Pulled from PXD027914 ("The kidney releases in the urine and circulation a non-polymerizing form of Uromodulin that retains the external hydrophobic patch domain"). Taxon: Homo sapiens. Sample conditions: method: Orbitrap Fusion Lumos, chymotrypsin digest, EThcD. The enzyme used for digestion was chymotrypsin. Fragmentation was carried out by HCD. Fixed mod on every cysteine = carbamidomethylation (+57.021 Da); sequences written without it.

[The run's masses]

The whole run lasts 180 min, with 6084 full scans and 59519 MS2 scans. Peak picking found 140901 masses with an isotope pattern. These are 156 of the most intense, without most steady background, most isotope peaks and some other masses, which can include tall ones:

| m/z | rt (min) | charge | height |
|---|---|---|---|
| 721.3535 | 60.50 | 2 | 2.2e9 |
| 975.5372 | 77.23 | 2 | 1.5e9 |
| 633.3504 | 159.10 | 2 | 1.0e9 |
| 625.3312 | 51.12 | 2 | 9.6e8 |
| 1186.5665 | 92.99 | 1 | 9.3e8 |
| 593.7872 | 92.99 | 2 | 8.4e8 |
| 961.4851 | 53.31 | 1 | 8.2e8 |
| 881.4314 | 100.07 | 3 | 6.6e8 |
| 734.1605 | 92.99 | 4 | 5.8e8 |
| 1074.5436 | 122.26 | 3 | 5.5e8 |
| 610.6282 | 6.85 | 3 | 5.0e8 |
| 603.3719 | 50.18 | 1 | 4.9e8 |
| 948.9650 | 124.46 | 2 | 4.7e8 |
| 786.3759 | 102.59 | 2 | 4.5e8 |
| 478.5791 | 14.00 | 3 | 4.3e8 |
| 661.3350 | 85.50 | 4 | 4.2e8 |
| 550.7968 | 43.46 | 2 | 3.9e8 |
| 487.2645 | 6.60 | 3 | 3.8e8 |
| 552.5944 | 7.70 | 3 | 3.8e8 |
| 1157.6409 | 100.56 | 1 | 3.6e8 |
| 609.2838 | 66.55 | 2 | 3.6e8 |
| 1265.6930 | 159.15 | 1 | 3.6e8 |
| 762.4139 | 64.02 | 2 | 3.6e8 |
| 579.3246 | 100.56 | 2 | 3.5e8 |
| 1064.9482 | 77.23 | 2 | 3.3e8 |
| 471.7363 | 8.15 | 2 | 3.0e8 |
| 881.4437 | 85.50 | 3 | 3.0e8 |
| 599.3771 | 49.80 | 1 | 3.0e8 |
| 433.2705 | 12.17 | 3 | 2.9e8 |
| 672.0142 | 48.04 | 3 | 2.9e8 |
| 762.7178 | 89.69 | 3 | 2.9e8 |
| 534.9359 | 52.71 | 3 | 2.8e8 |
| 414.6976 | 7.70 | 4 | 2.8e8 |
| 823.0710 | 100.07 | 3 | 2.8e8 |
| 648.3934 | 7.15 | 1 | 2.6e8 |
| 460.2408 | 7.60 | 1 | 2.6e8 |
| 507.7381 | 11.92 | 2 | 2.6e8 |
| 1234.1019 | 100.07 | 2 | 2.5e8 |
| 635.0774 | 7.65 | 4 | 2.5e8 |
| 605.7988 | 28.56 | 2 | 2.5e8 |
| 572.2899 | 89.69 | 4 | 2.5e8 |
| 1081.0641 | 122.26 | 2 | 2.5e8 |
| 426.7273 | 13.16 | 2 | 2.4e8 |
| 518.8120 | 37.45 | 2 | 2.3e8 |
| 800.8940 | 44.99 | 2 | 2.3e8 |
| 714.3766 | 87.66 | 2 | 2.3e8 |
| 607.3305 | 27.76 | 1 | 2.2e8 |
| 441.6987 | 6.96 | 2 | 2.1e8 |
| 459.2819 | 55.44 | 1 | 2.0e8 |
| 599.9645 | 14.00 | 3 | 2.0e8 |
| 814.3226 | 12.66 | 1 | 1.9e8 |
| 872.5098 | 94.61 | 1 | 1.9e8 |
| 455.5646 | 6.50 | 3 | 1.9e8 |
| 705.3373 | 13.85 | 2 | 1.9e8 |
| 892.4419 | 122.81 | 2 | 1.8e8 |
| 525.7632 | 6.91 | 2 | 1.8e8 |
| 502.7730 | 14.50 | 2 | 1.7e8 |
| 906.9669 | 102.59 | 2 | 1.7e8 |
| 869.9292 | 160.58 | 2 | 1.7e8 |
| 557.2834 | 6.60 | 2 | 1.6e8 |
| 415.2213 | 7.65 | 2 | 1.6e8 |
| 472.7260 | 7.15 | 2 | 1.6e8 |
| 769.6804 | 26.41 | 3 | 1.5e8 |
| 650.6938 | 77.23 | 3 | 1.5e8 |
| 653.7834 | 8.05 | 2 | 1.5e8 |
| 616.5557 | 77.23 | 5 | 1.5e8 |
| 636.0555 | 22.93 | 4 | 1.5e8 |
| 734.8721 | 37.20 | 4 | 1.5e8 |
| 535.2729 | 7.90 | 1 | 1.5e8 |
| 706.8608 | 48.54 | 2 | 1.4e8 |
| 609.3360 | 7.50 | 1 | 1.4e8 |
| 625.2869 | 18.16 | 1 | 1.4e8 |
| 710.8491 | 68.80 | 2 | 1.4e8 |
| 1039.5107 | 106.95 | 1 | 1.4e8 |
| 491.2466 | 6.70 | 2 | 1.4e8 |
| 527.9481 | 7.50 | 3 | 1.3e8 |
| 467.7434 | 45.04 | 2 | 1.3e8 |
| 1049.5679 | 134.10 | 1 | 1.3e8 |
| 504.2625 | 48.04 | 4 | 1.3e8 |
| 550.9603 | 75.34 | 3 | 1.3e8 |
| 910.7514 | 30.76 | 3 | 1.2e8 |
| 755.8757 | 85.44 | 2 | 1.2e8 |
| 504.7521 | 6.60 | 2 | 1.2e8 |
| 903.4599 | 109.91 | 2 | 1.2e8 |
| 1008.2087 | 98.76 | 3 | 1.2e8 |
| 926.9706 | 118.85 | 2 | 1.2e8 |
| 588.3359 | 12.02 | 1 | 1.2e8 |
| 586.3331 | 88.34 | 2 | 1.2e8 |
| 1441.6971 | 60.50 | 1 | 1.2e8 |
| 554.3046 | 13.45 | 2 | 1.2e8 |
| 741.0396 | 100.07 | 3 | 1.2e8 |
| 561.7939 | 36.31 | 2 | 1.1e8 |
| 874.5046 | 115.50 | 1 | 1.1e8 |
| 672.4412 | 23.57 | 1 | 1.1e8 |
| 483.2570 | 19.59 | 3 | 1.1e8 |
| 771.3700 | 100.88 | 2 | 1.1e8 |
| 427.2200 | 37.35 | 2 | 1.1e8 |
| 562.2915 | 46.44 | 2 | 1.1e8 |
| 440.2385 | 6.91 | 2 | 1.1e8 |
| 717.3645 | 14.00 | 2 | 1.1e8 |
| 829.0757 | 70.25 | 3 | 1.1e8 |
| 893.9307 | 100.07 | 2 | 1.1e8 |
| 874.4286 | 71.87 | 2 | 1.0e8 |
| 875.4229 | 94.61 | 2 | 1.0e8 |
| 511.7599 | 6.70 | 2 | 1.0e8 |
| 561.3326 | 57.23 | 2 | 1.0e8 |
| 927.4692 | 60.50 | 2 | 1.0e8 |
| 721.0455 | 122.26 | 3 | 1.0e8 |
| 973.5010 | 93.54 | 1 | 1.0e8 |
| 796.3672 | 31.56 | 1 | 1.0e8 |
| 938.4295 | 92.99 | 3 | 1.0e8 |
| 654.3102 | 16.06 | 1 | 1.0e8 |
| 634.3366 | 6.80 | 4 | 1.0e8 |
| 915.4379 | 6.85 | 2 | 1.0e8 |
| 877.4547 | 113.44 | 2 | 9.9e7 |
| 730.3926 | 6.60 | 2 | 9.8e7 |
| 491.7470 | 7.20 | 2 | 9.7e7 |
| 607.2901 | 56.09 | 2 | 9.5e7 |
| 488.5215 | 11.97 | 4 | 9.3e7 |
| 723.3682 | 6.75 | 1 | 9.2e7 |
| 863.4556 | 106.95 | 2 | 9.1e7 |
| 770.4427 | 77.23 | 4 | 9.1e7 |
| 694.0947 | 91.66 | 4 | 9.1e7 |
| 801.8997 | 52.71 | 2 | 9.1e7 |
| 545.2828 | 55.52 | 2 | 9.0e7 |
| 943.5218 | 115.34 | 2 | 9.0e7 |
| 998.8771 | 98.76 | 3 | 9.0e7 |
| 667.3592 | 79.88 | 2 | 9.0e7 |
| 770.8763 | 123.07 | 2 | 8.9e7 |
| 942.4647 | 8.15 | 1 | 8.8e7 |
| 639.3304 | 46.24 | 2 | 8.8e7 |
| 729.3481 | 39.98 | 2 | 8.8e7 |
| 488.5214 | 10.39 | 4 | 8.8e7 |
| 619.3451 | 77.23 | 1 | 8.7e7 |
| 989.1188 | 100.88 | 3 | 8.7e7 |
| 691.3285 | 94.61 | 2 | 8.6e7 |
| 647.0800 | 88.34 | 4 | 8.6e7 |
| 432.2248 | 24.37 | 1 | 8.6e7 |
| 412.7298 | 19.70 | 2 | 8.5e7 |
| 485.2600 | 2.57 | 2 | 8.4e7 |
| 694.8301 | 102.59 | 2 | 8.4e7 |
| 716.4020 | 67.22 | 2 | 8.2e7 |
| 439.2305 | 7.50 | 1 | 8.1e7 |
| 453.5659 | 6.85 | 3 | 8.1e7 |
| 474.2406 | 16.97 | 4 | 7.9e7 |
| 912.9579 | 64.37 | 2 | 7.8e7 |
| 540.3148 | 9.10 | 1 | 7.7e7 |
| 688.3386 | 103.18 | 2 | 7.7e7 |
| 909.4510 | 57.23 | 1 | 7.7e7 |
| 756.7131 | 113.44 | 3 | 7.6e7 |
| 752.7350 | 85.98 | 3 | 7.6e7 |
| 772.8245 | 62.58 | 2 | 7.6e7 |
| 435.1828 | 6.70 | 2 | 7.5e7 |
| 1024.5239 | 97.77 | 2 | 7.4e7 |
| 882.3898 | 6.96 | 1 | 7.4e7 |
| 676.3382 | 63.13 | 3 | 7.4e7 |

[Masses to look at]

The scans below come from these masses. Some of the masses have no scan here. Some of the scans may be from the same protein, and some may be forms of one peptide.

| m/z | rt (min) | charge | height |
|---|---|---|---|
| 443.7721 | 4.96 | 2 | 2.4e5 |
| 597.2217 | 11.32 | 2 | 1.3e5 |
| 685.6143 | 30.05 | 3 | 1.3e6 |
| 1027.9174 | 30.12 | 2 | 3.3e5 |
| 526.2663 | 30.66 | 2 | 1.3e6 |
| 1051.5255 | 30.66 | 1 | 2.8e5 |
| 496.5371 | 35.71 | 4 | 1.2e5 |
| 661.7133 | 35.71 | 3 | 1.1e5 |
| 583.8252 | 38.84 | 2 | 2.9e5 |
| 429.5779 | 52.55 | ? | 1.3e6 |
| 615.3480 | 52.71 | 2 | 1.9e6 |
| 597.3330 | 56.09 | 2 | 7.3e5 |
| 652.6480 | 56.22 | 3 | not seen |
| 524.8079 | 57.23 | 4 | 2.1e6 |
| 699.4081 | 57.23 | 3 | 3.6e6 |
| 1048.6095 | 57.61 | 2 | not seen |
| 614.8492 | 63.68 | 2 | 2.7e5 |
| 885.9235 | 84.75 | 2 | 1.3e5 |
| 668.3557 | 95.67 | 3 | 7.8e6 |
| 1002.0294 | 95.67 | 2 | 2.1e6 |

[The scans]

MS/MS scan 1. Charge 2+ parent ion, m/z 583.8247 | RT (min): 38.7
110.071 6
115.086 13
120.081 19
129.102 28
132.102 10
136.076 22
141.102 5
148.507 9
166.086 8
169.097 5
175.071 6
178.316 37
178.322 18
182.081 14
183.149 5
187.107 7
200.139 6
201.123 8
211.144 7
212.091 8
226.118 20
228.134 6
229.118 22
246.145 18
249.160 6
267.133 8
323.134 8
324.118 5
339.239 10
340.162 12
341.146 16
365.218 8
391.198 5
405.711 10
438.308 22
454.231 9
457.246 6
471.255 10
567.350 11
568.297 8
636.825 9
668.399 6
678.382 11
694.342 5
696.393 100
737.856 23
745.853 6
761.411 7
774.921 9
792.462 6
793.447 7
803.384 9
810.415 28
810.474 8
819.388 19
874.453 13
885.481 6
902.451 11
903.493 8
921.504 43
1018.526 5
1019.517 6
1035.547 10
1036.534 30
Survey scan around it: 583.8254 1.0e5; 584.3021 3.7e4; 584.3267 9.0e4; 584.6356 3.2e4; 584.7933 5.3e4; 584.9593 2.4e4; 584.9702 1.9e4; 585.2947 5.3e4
Proposed sequence: KPLVEEPQNL [near certain, 99%]
Ion assignments:
y1	132.10
y2-H2O	228.13
y2-NH3	229.12
y2	246.15
b3	339.24
int. PQN	340.16
b4	438.31
y4-NH3	454.23
y4	471.26
b5	567.35
int. PLVEE	568.30
a6	668.40
b6-H2O	678.38
b6	696.39
b7	793.45
b8-H2O	903.49
b8	921.50
b9-NH3	1018.53
b9	1035.55

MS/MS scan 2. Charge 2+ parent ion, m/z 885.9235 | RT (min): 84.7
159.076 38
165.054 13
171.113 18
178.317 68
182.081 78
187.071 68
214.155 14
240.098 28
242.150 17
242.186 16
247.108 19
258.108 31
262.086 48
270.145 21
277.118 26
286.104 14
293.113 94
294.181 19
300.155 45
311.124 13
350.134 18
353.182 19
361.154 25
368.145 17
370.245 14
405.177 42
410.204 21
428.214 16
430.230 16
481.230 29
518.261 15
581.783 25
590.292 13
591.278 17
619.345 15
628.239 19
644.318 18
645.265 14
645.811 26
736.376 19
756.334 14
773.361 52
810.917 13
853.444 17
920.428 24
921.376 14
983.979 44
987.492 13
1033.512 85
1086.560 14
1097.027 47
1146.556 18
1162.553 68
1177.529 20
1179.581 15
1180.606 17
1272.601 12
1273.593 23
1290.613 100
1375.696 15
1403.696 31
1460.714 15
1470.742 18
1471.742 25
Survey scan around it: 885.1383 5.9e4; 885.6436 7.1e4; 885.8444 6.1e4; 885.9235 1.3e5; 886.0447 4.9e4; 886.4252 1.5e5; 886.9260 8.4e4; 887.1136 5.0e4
Proposed sequence: IKQNCELFEQLGEY [near certain, 98%]
Ion assignments:
int. GE-CO	159.08
int. LG	171.11
y1	182.08
int. GE	187.07
int. QL-CO	214.16
int. EQ-H2O	240.10
int. QL	242.15
b2	242.19
int. EQ	258.11
int. FE	277.12
y2-H2O	293.11
int. LGE	300.16
y2	311.12
y3-H2O	350.13
y3	368.15
b3	370.25
int. FEQ	405.18
int. EQLG	428.21
y4	481.23
int. LFEQ	518.26
b9++	581.78
y5-H2O	591.28
b5	644.32
b10++	645.81
b6-NH3	756.33
b6	773.36
b8	1033.51
b9	1162.55
b10-H2O	1272.60
b10-NH3	1273.59
b10	1290.61
a11	1375.70
b11	1403.70
b12	1460.71

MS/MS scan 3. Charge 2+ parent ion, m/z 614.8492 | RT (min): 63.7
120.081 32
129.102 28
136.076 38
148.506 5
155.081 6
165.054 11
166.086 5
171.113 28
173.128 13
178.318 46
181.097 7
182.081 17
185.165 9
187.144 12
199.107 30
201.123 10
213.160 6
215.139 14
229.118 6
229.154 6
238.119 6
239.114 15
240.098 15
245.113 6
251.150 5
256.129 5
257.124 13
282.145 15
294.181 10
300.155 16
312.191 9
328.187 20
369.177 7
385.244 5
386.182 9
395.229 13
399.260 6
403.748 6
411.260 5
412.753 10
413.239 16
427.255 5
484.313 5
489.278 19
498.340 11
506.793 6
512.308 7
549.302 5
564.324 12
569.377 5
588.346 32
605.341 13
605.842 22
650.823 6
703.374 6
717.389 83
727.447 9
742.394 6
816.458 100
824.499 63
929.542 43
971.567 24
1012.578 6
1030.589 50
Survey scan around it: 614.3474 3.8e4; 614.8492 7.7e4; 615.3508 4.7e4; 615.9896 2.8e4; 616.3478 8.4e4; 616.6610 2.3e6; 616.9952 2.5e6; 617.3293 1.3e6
Proposed sequence: TPTLVEVSRNL [near certain, 99%]
Ion assignments:
a2	171.11
b2-H2O	181.10
int. LV-CO	185.17
int. TL-CO	187.14
b2	199.11
int. LV	213.16
int. TL	215.14
y2-NH3	229.12
b3-H2O	282.15
int. PTL-H2O	294.18
b3	300.16
int. PTL	312.19
int. VEV	328.19
a4	385.24
b4-H2O	395.23
int. PTLV	411.26
b4	413.24
a5	484.31
y4	489.28
y9-H2O++	506.79
b5	512.31
b10++	549.30
y10++	564.32
y5	588.35
p-H2O++	605.84
y6	717.39
y7	816.46
y8	929.54
y9-H2O	1012.58
y9	1030.59

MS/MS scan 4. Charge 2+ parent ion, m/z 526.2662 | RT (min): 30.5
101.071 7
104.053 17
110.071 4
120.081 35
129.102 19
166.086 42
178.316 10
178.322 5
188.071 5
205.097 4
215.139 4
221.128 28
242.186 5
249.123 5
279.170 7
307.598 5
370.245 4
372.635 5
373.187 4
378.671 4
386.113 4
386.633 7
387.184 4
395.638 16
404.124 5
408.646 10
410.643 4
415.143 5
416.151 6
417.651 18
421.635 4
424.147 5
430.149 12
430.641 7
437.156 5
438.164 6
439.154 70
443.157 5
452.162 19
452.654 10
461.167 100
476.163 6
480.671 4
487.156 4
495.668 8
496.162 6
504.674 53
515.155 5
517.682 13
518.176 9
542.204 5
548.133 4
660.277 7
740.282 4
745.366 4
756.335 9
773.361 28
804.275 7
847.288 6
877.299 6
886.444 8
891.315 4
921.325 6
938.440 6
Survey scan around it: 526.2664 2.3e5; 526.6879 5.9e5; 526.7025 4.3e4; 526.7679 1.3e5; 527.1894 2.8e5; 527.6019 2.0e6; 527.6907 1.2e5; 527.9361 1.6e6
Compared with scan 2, this peptide measures about 719.31 Da lighter. The peaks in common include scan 2's b2, b3 and b6.
Proposed sequence: IKQNCELF [near certain, 99%]
Ion assignments:
immonium Q	101.07
immonium F	120.08
y1	166.09
b2	242.19
y2	279.17
b3	370.25
b6-NH3++	378.67
int. NCE-H2O	386.11
b6++	387.18
int. NCE	404.12
a6	745.37
b6-NH3	756.34
b6	773.36
b7	886.44
y7	938.44

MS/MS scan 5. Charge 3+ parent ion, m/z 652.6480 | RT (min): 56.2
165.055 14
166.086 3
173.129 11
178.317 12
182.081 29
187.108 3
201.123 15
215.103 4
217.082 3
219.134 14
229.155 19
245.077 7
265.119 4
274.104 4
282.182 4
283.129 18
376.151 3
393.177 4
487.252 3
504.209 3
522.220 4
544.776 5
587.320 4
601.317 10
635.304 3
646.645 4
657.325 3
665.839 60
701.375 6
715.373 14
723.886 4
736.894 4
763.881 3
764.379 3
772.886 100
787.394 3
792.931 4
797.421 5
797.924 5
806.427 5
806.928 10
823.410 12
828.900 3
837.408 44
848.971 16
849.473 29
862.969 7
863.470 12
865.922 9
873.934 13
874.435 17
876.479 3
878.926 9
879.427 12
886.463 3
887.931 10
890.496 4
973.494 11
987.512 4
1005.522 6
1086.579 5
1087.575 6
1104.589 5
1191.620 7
Proposed sequence: VNRRPCFSALEVDETY [very likely, 90%]
Ion assignments:
y1	182.08
int. VD-CO	187.11
int. VD	215.10
int. DE-CO	217.08
int. DE	245.08
y2-H2O	265.12
y2	283.13
b9++	544.78
b10++	601.32
p-H2O+++	646.65
b11-NH3++	657.33
b11++	665.84
b12++	715.37
b13-H2O++	763.88
b13-NH3++	764.38
b13++	772.89
b14-NH3++	828.90
b14++	837.41
b15-H2O++	878.93
b15-H2O++ isotope	879.43
b15++	887.93

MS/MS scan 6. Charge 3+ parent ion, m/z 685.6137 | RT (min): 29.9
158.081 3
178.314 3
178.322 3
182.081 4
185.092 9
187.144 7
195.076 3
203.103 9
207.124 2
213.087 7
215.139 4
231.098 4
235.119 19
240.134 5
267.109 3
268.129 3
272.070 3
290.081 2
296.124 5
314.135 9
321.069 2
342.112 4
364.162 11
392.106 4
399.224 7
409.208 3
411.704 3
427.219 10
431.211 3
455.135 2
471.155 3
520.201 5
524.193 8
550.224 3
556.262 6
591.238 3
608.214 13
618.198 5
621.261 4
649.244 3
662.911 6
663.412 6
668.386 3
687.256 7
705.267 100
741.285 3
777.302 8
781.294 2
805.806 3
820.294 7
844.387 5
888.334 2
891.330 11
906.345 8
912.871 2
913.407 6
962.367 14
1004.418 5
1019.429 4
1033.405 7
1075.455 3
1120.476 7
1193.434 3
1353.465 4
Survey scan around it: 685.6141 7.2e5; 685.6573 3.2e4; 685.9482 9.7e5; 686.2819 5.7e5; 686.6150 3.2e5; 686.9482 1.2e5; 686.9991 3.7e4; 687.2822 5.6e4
Proposed sequence: ETTLEKCCAAADPHECY [near certain, 99%]
Ion assignments:
y1	182.08
int. TL-CO	187.14
a2	203.10
int. PH-CO	207.12
b2-H2O	213.09
int. TL	215.14
b2	231.10
int. PH	235.12
int. HE	267.11
int. EC-H2O	272.07
int. EC	290.08
b3-H2O	314.14
int. CC	321.07
y2	342.11
int. PHE	364.16
int. CCA	392.11
b4-H2O	427.22
y3	471.16
int. KCCA	520.20
int. PHEC	524.19
b5-H2O	556.26
y4	608.21
y5-H2O	687.26
y5	705.27
y12++	741.29
y13++	805.81
y6	820.29
b7-H2O	844.39
y7	891.33
y15++	912.87
y8	962.37
b8-H2O	1004.42
y9	1033.41
b9-H2O	1075.46
y10	1193.43
y11	1353.47

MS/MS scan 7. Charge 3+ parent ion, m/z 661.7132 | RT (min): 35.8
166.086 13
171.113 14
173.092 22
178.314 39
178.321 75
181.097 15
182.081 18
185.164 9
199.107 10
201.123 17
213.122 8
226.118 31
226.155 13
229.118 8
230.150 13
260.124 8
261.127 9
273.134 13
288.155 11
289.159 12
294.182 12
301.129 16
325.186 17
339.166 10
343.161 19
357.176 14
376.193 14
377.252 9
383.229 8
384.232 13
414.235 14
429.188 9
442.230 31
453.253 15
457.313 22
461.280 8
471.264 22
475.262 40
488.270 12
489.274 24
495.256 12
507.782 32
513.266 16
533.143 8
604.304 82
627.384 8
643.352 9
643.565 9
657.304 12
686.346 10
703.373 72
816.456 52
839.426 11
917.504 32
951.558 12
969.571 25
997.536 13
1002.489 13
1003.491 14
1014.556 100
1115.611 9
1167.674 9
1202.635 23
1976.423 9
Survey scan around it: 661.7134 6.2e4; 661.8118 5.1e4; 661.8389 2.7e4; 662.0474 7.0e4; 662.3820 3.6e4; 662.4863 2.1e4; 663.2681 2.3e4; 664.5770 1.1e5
Proposed sequence: TKKVPQVSTPTLVEVSRN [near certain, 99%]
Ion assignments:
b3-NH3++	171.11
int. TP-H2O	181.10
int. TP	199.11
int. VE-CO	201.12
b2-NH3	213.12
int. PQ	226.12
int. VE	229.12
b2	230.15
int. VST	288.16
y2	289.16
int. VPQ	325.19
y3	376.19
b4	457.31
y4	475.26
y9++	507.78
int. PQVST	513.27
y5	604.30
y6-NH3	686.35
y6	703.37
y7	816.46
y8	917.50
b9-H2O	951.56
b9	969.57
y9-NH3	997.54
y9	1014.56
y10	1115.61
b11	1167.67
y11	1202.64

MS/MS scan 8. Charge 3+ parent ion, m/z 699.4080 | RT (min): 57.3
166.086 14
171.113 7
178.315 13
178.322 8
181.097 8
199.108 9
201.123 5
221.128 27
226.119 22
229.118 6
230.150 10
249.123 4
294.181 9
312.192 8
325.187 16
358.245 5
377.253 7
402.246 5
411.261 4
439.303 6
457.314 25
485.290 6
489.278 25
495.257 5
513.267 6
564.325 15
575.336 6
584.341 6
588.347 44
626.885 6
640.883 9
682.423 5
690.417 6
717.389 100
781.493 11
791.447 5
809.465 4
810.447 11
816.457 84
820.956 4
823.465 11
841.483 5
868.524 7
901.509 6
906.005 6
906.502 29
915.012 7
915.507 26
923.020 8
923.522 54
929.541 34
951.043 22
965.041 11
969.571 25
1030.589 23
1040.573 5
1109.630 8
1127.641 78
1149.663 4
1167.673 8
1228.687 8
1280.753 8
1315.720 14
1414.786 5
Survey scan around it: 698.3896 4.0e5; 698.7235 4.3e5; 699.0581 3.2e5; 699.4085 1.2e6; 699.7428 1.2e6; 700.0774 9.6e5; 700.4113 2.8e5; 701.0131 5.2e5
Relative to scan 7, the neutral mass is about 113.08 Da heavier. The peaks in common include scan 7's b2, b4, b9 and b11. Shifted by that mass: scan 7's y2 to 402.25 (y3 here), y3 to 489.28 (y4 here), y4 to 588.35 (y5 here), y5 to 717.39 (y6 here), y6 to 816.46 (y7 here).
Proposed sequence: TKKVPQVSTPTLVEVSRNL [near certain, 99%]
Ion assignments:
b3-NH3++	171.11
int. TP-H2O	181.10
int. TP	199.11
int. PQ	226.12
y2-NH3	229.12
b2	230.15
int. PTL-H2O	294.18
int. PTL	312.19
int. VPQ	325.19
b3	358.25
y3	402.25
int. PTLV	411.26
b4-H2O	439.30
b4	457.31
b9++	485.29
y4	489.28
int. PQVST	513.27
y10++	564.33
b11-H2O++	575.34
b11++	584.34
y5	588.35
b12++	640.88
b6	682.42
b13++	690.42
y6	717.39
b7	781.49
y7	816.46
b8	868.52
y8	929.54
b9	969.57
y9	1030.59
y10-H2O	1109.63
y10	1127.64
b11-H2O	1149.66
b11	1167.67
y11	1228.69
b12	1280.75
y12	1315.72
y13	1414.79

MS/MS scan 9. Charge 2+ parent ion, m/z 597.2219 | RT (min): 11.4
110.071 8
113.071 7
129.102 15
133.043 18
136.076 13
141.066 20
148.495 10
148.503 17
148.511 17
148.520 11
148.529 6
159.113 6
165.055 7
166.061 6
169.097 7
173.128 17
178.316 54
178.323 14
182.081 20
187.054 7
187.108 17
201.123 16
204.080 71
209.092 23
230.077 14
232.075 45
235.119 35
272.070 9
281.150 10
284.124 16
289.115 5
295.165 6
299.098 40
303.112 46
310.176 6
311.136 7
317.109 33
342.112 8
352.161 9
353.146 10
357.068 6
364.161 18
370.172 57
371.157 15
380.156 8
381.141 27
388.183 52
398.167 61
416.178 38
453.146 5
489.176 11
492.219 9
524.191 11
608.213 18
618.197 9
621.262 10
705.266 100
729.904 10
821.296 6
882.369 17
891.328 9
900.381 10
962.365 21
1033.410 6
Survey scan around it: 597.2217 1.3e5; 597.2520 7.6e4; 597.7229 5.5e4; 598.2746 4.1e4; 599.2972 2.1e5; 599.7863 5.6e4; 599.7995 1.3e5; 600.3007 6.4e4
Relative to scan 6, the neutral mass is about 861.39 Da lighter. Recurring here: scan 6's y1, y2, y4, y5, y7, y8 and y9.
Proposed sequence: CAAADPHECY [near certain, 99%]
Ion assignments:
immonium H	110.07
a1	133.04
immonium Y	136.08
y1	182.08
a2	204.08
b2	232.08
int. ADP	284.12
b3	303.11
y2	342.11
b7-H2O++	353.15
int. PHE	364.16
y3-H2O	453.15
b5	489.18
int. PHEC	524.19
y4	608.21
y5	705.27
y7	891.33
y8	962.37
y9	1033.41

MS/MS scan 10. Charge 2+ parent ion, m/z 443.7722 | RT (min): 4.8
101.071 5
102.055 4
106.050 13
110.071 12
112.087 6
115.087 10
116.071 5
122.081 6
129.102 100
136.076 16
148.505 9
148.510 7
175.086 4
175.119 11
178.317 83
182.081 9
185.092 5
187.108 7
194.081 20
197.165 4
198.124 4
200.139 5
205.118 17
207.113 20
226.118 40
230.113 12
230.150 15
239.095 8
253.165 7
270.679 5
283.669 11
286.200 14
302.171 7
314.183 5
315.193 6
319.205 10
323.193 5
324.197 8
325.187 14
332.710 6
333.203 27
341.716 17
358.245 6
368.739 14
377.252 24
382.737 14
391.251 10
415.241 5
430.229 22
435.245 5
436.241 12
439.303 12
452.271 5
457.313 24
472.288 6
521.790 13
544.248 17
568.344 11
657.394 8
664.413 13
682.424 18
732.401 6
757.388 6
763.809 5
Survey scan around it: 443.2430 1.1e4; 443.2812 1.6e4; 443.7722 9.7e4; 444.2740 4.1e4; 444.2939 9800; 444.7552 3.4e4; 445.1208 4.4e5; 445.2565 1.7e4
Relative to scan 7, the neutral mass is about 1096.59 Da lighter. The peaks in common include scan 7's b2 and b4. Moved by the same mass: scan 7's y11 to 106.05 (y1 here).
Proposed sequence: TKKVPQVS [near certain, 99%]
Ion assignments:
immonium Q	101.07
y1	106.05
y2-H2O	187.11
y2	205.12
b2	230.15
int. VPQ	325.19
b6-H2O++	332.71
b6-NH3++	333.20
b6++	341.72
b3	358.25
b7-NH3++	382.74
b7++	391.25
y4	430.23
b4-H2O	439.30
b4	457.31
y6	657.39
b6-H2O	664.41
b6	682.42

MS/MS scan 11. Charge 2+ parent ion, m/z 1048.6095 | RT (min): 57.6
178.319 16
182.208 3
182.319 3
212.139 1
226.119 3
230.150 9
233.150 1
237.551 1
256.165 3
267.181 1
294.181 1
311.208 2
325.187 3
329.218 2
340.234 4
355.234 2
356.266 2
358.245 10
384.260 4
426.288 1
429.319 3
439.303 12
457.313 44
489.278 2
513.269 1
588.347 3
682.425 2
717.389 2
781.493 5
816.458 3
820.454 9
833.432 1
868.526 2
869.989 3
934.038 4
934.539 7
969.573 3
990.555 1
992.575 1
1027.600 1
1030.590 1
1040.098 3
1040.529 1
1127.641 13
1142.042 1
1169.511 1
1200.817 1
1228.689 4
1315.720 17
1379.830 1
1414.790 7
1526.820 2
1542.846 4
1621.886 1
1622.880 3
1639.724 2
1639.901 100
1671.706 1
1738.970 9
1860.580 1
The same neutral mass as scan 8, in a different charge state and at about the same time. Recurring here: scan 8's y5, y6, y7, y9, y10, y11, y12 and y13.
Proposed sequence: TKKVPQVSTPTLVEVSRNL [near certain, 99%]
Ion assignments:
b2-H2O	212.14
int. PQ	226.12
b2	230.15
int. VPQ	325.19
b3-H2O	340.23
int. KKV	356.27
b3	358.25
a4	429.32
b4-H2O	439.30
b4	457.31
y4	489.28
int. PQVST	513.27
y5	588.35
b6	682.43
y6	717.39
b7	781.49
y7	816.46
y15++	820.45
b8	868.53
y16++	869.99
y17++	934.04
y17++ isotope	934.54
b9	969.57
y9	1030.59
p-NH3++	1040.10
y10	1127.64
y11	1228.69
y12	1315.72
b13	1379.83
y13	1414.79
y14	1542.85
y15-H2O	1621.89
y15-NH3	1622.88
y15	1639.90
y16	1738.97

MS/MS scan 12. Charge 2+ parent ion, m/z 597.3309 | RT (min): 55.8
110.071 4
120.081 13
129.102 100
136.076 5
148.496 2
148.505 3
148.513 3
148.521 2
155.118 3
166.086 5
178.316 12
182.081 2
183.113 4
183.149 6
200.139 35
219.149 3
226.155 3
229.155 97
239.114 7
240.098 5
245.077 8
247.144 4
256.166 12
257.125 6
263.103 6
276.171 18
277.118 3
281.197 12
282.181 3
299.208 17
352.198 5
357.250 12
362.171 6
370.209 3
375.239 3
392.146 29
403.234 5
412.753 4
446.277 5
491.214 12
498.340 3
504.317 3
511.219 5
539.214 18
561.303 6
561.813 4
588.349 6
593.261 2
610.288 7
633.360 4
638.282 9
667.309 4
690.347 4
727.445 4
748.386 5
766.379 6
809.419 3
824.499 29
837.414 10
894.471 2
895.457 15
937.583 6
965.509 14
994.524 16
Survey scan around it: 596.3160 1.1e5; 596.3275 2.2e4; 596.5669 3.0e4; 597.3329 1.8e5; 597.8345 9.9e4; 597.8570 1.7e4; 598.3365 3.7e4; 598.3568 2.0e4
Proposed sequence: AKVFDEFKPL [near certain, 99%]
Ion assignments:
immonium F	120.08
b2-NH3	183.11
b2	200.14
int. VF-CO	219.15
int. KP	226.16
y2	229.16
int. DE	245.08
int. VF	247.14
int. FD	263.10
int. FK	276.17
int. EF	277.12
b3-H2O	281.20
b3-NH3	282.18
b3	299.21
y3	357.25
int. VFD	362.17
int. KVF	375.24
int. FDE	392.15
b4	446.28
int. VFDE	491.21
y4	504.32
int. FDEF	539.21
b5	561.30
y9++	561.81
y5	633.36
b6	690.35
y6	748.39
a7	809.42
b7	837.41
y7	895.46
b8	965.51
y8	994.52

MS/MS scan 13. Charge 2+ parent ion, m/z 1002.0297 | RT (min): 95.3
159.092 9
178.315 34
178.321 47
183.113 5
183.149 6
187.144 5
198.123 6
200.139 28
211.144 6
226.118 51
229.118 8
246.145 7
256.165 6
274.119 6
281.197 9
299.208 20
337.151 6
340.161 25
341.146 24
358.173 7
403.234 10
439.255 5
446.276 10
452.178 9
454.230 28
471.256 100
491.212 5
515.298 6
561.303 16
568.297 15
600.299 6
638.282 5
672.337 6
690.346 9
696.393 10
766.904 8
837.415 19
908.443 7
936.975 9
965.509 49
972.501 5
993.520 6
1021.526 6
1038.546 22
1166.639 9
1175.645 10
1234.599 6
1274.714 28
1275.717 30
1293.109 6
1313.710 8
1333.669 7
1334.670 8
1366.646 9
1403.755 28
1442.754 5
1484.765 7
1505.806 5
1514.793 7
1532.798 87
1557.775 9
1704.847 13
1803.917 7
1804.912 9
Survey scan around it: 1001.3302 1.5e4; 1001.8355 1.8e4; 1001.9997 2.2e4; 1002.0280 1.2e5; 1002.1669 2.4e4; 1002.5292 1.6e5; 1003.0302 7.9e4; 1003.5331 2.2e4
Against scan 12, the neutral mass is about 809.40 Da heavier. The peaks in common include scan 12's b2, b3, b4, b5, b6, b7 and b8. Shifted by that mass: that scan's y2 to 1038.55 (y9 here), y3 to 1166.64 (y10 here), y4 to 1313.71 (y11 here), y5 to 1442.75 (y12 here), y6 to 1557.78 (y13 here).
Proposed sequence: AKVFDEFKPLVEEPQNL [near certain, 99%]
Ion assignments:
b2-NH3	183.11
int. PL-CO	183.15
int. PQ-CO	198.12
b2	200.14
int. PL	211.14
int. PQ	226.12
y2-NH3	229.12
y2	246.15
b3-H2O	281.20
b3	299.21
int. PQN	340.16
int. PLVE	439.26
b4	446.28
y4-NH3	454.23
y4	471.26
int. VFDE	491.21
b5	561.30
int. PLVEE	568.30
y5	600.30
b6-H2O	672.34
b6	690.35
b13++	766.90
b7	837.42
b8	965.51
p-NH3++	993.52
y9-NH3	1021.53
y9	1038.55
y10	1166.64
b10	1175.65
b11	1274.71
b11 isotope	1275.72
y11	1313.71
b12	1403.76
y12	1442.75
b13-H2O	1514.79
b13	1532.80
y13	1557.78
y14	1704.85
y15	1803.92
y15 isotope	1804.91

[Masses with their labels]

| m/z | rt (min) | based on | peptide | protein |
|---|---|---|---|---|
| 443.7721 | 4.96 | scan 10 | TKKVPQVS | ALB |
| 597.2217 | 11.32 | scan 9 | CAAADPHECY | ALB |
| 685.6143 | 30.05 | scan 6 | ETTLEKCCAAADPHECY | ALB |
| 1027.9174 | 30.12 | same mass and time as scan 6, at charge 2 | ETTLEKCCAAADPHECY | ALB |
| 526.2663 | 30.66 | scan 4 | IKQNCELF | ALB |
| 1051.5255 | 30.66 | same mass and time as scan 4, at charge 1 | IKQNCELF | ALB |
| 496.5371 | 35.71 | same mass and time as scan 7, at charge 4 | TKKVPQVSTPTLVEVSRN | ALB |
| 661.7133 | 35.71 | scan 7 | TKKVPQVSTPTLVEVSRN | ALB |
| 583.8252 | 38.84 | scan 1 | KPLVEEPQNL | ALB |
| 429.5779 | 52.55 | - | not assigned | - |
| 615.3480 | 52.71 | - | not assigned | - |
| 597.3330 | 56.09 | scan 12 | AKVFDEFKPL | ALB |
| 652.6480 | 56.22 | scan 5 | VNRRPCFSALEVDETY | ALB |
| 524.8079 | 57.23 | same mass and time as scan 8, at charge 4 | TKKVPQVSTPTLVEVSRNL | ALB |
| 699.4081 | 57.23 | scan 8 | TKKVPQVSTPTLVEVSRNL | ALB |
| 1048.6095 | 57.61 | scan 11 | TKKVPQVSTPTLVEVSRNL | ALB |
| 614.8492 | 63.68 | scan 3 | TPTLVEVSRNL | ALB |
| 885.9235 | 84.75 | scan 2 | IKQNCELFEQLGEY | ALB |
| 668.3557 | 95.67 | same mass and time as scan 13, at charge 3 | AKVFDEFKPLVEEPQNL | ALB |
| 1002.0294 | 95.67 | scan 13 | AKVFDEFKPLVEEPQNL | ALB |

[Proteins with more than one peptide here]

- Scans 1, 2, 3, 4, 5, 6, 7, 8, 9, 10, 11, 12 and 13: 12 peptides of Albumin (ALB, P02768). These scans cover residues 378-425, 436-454 and 506-521 of its 609 residues.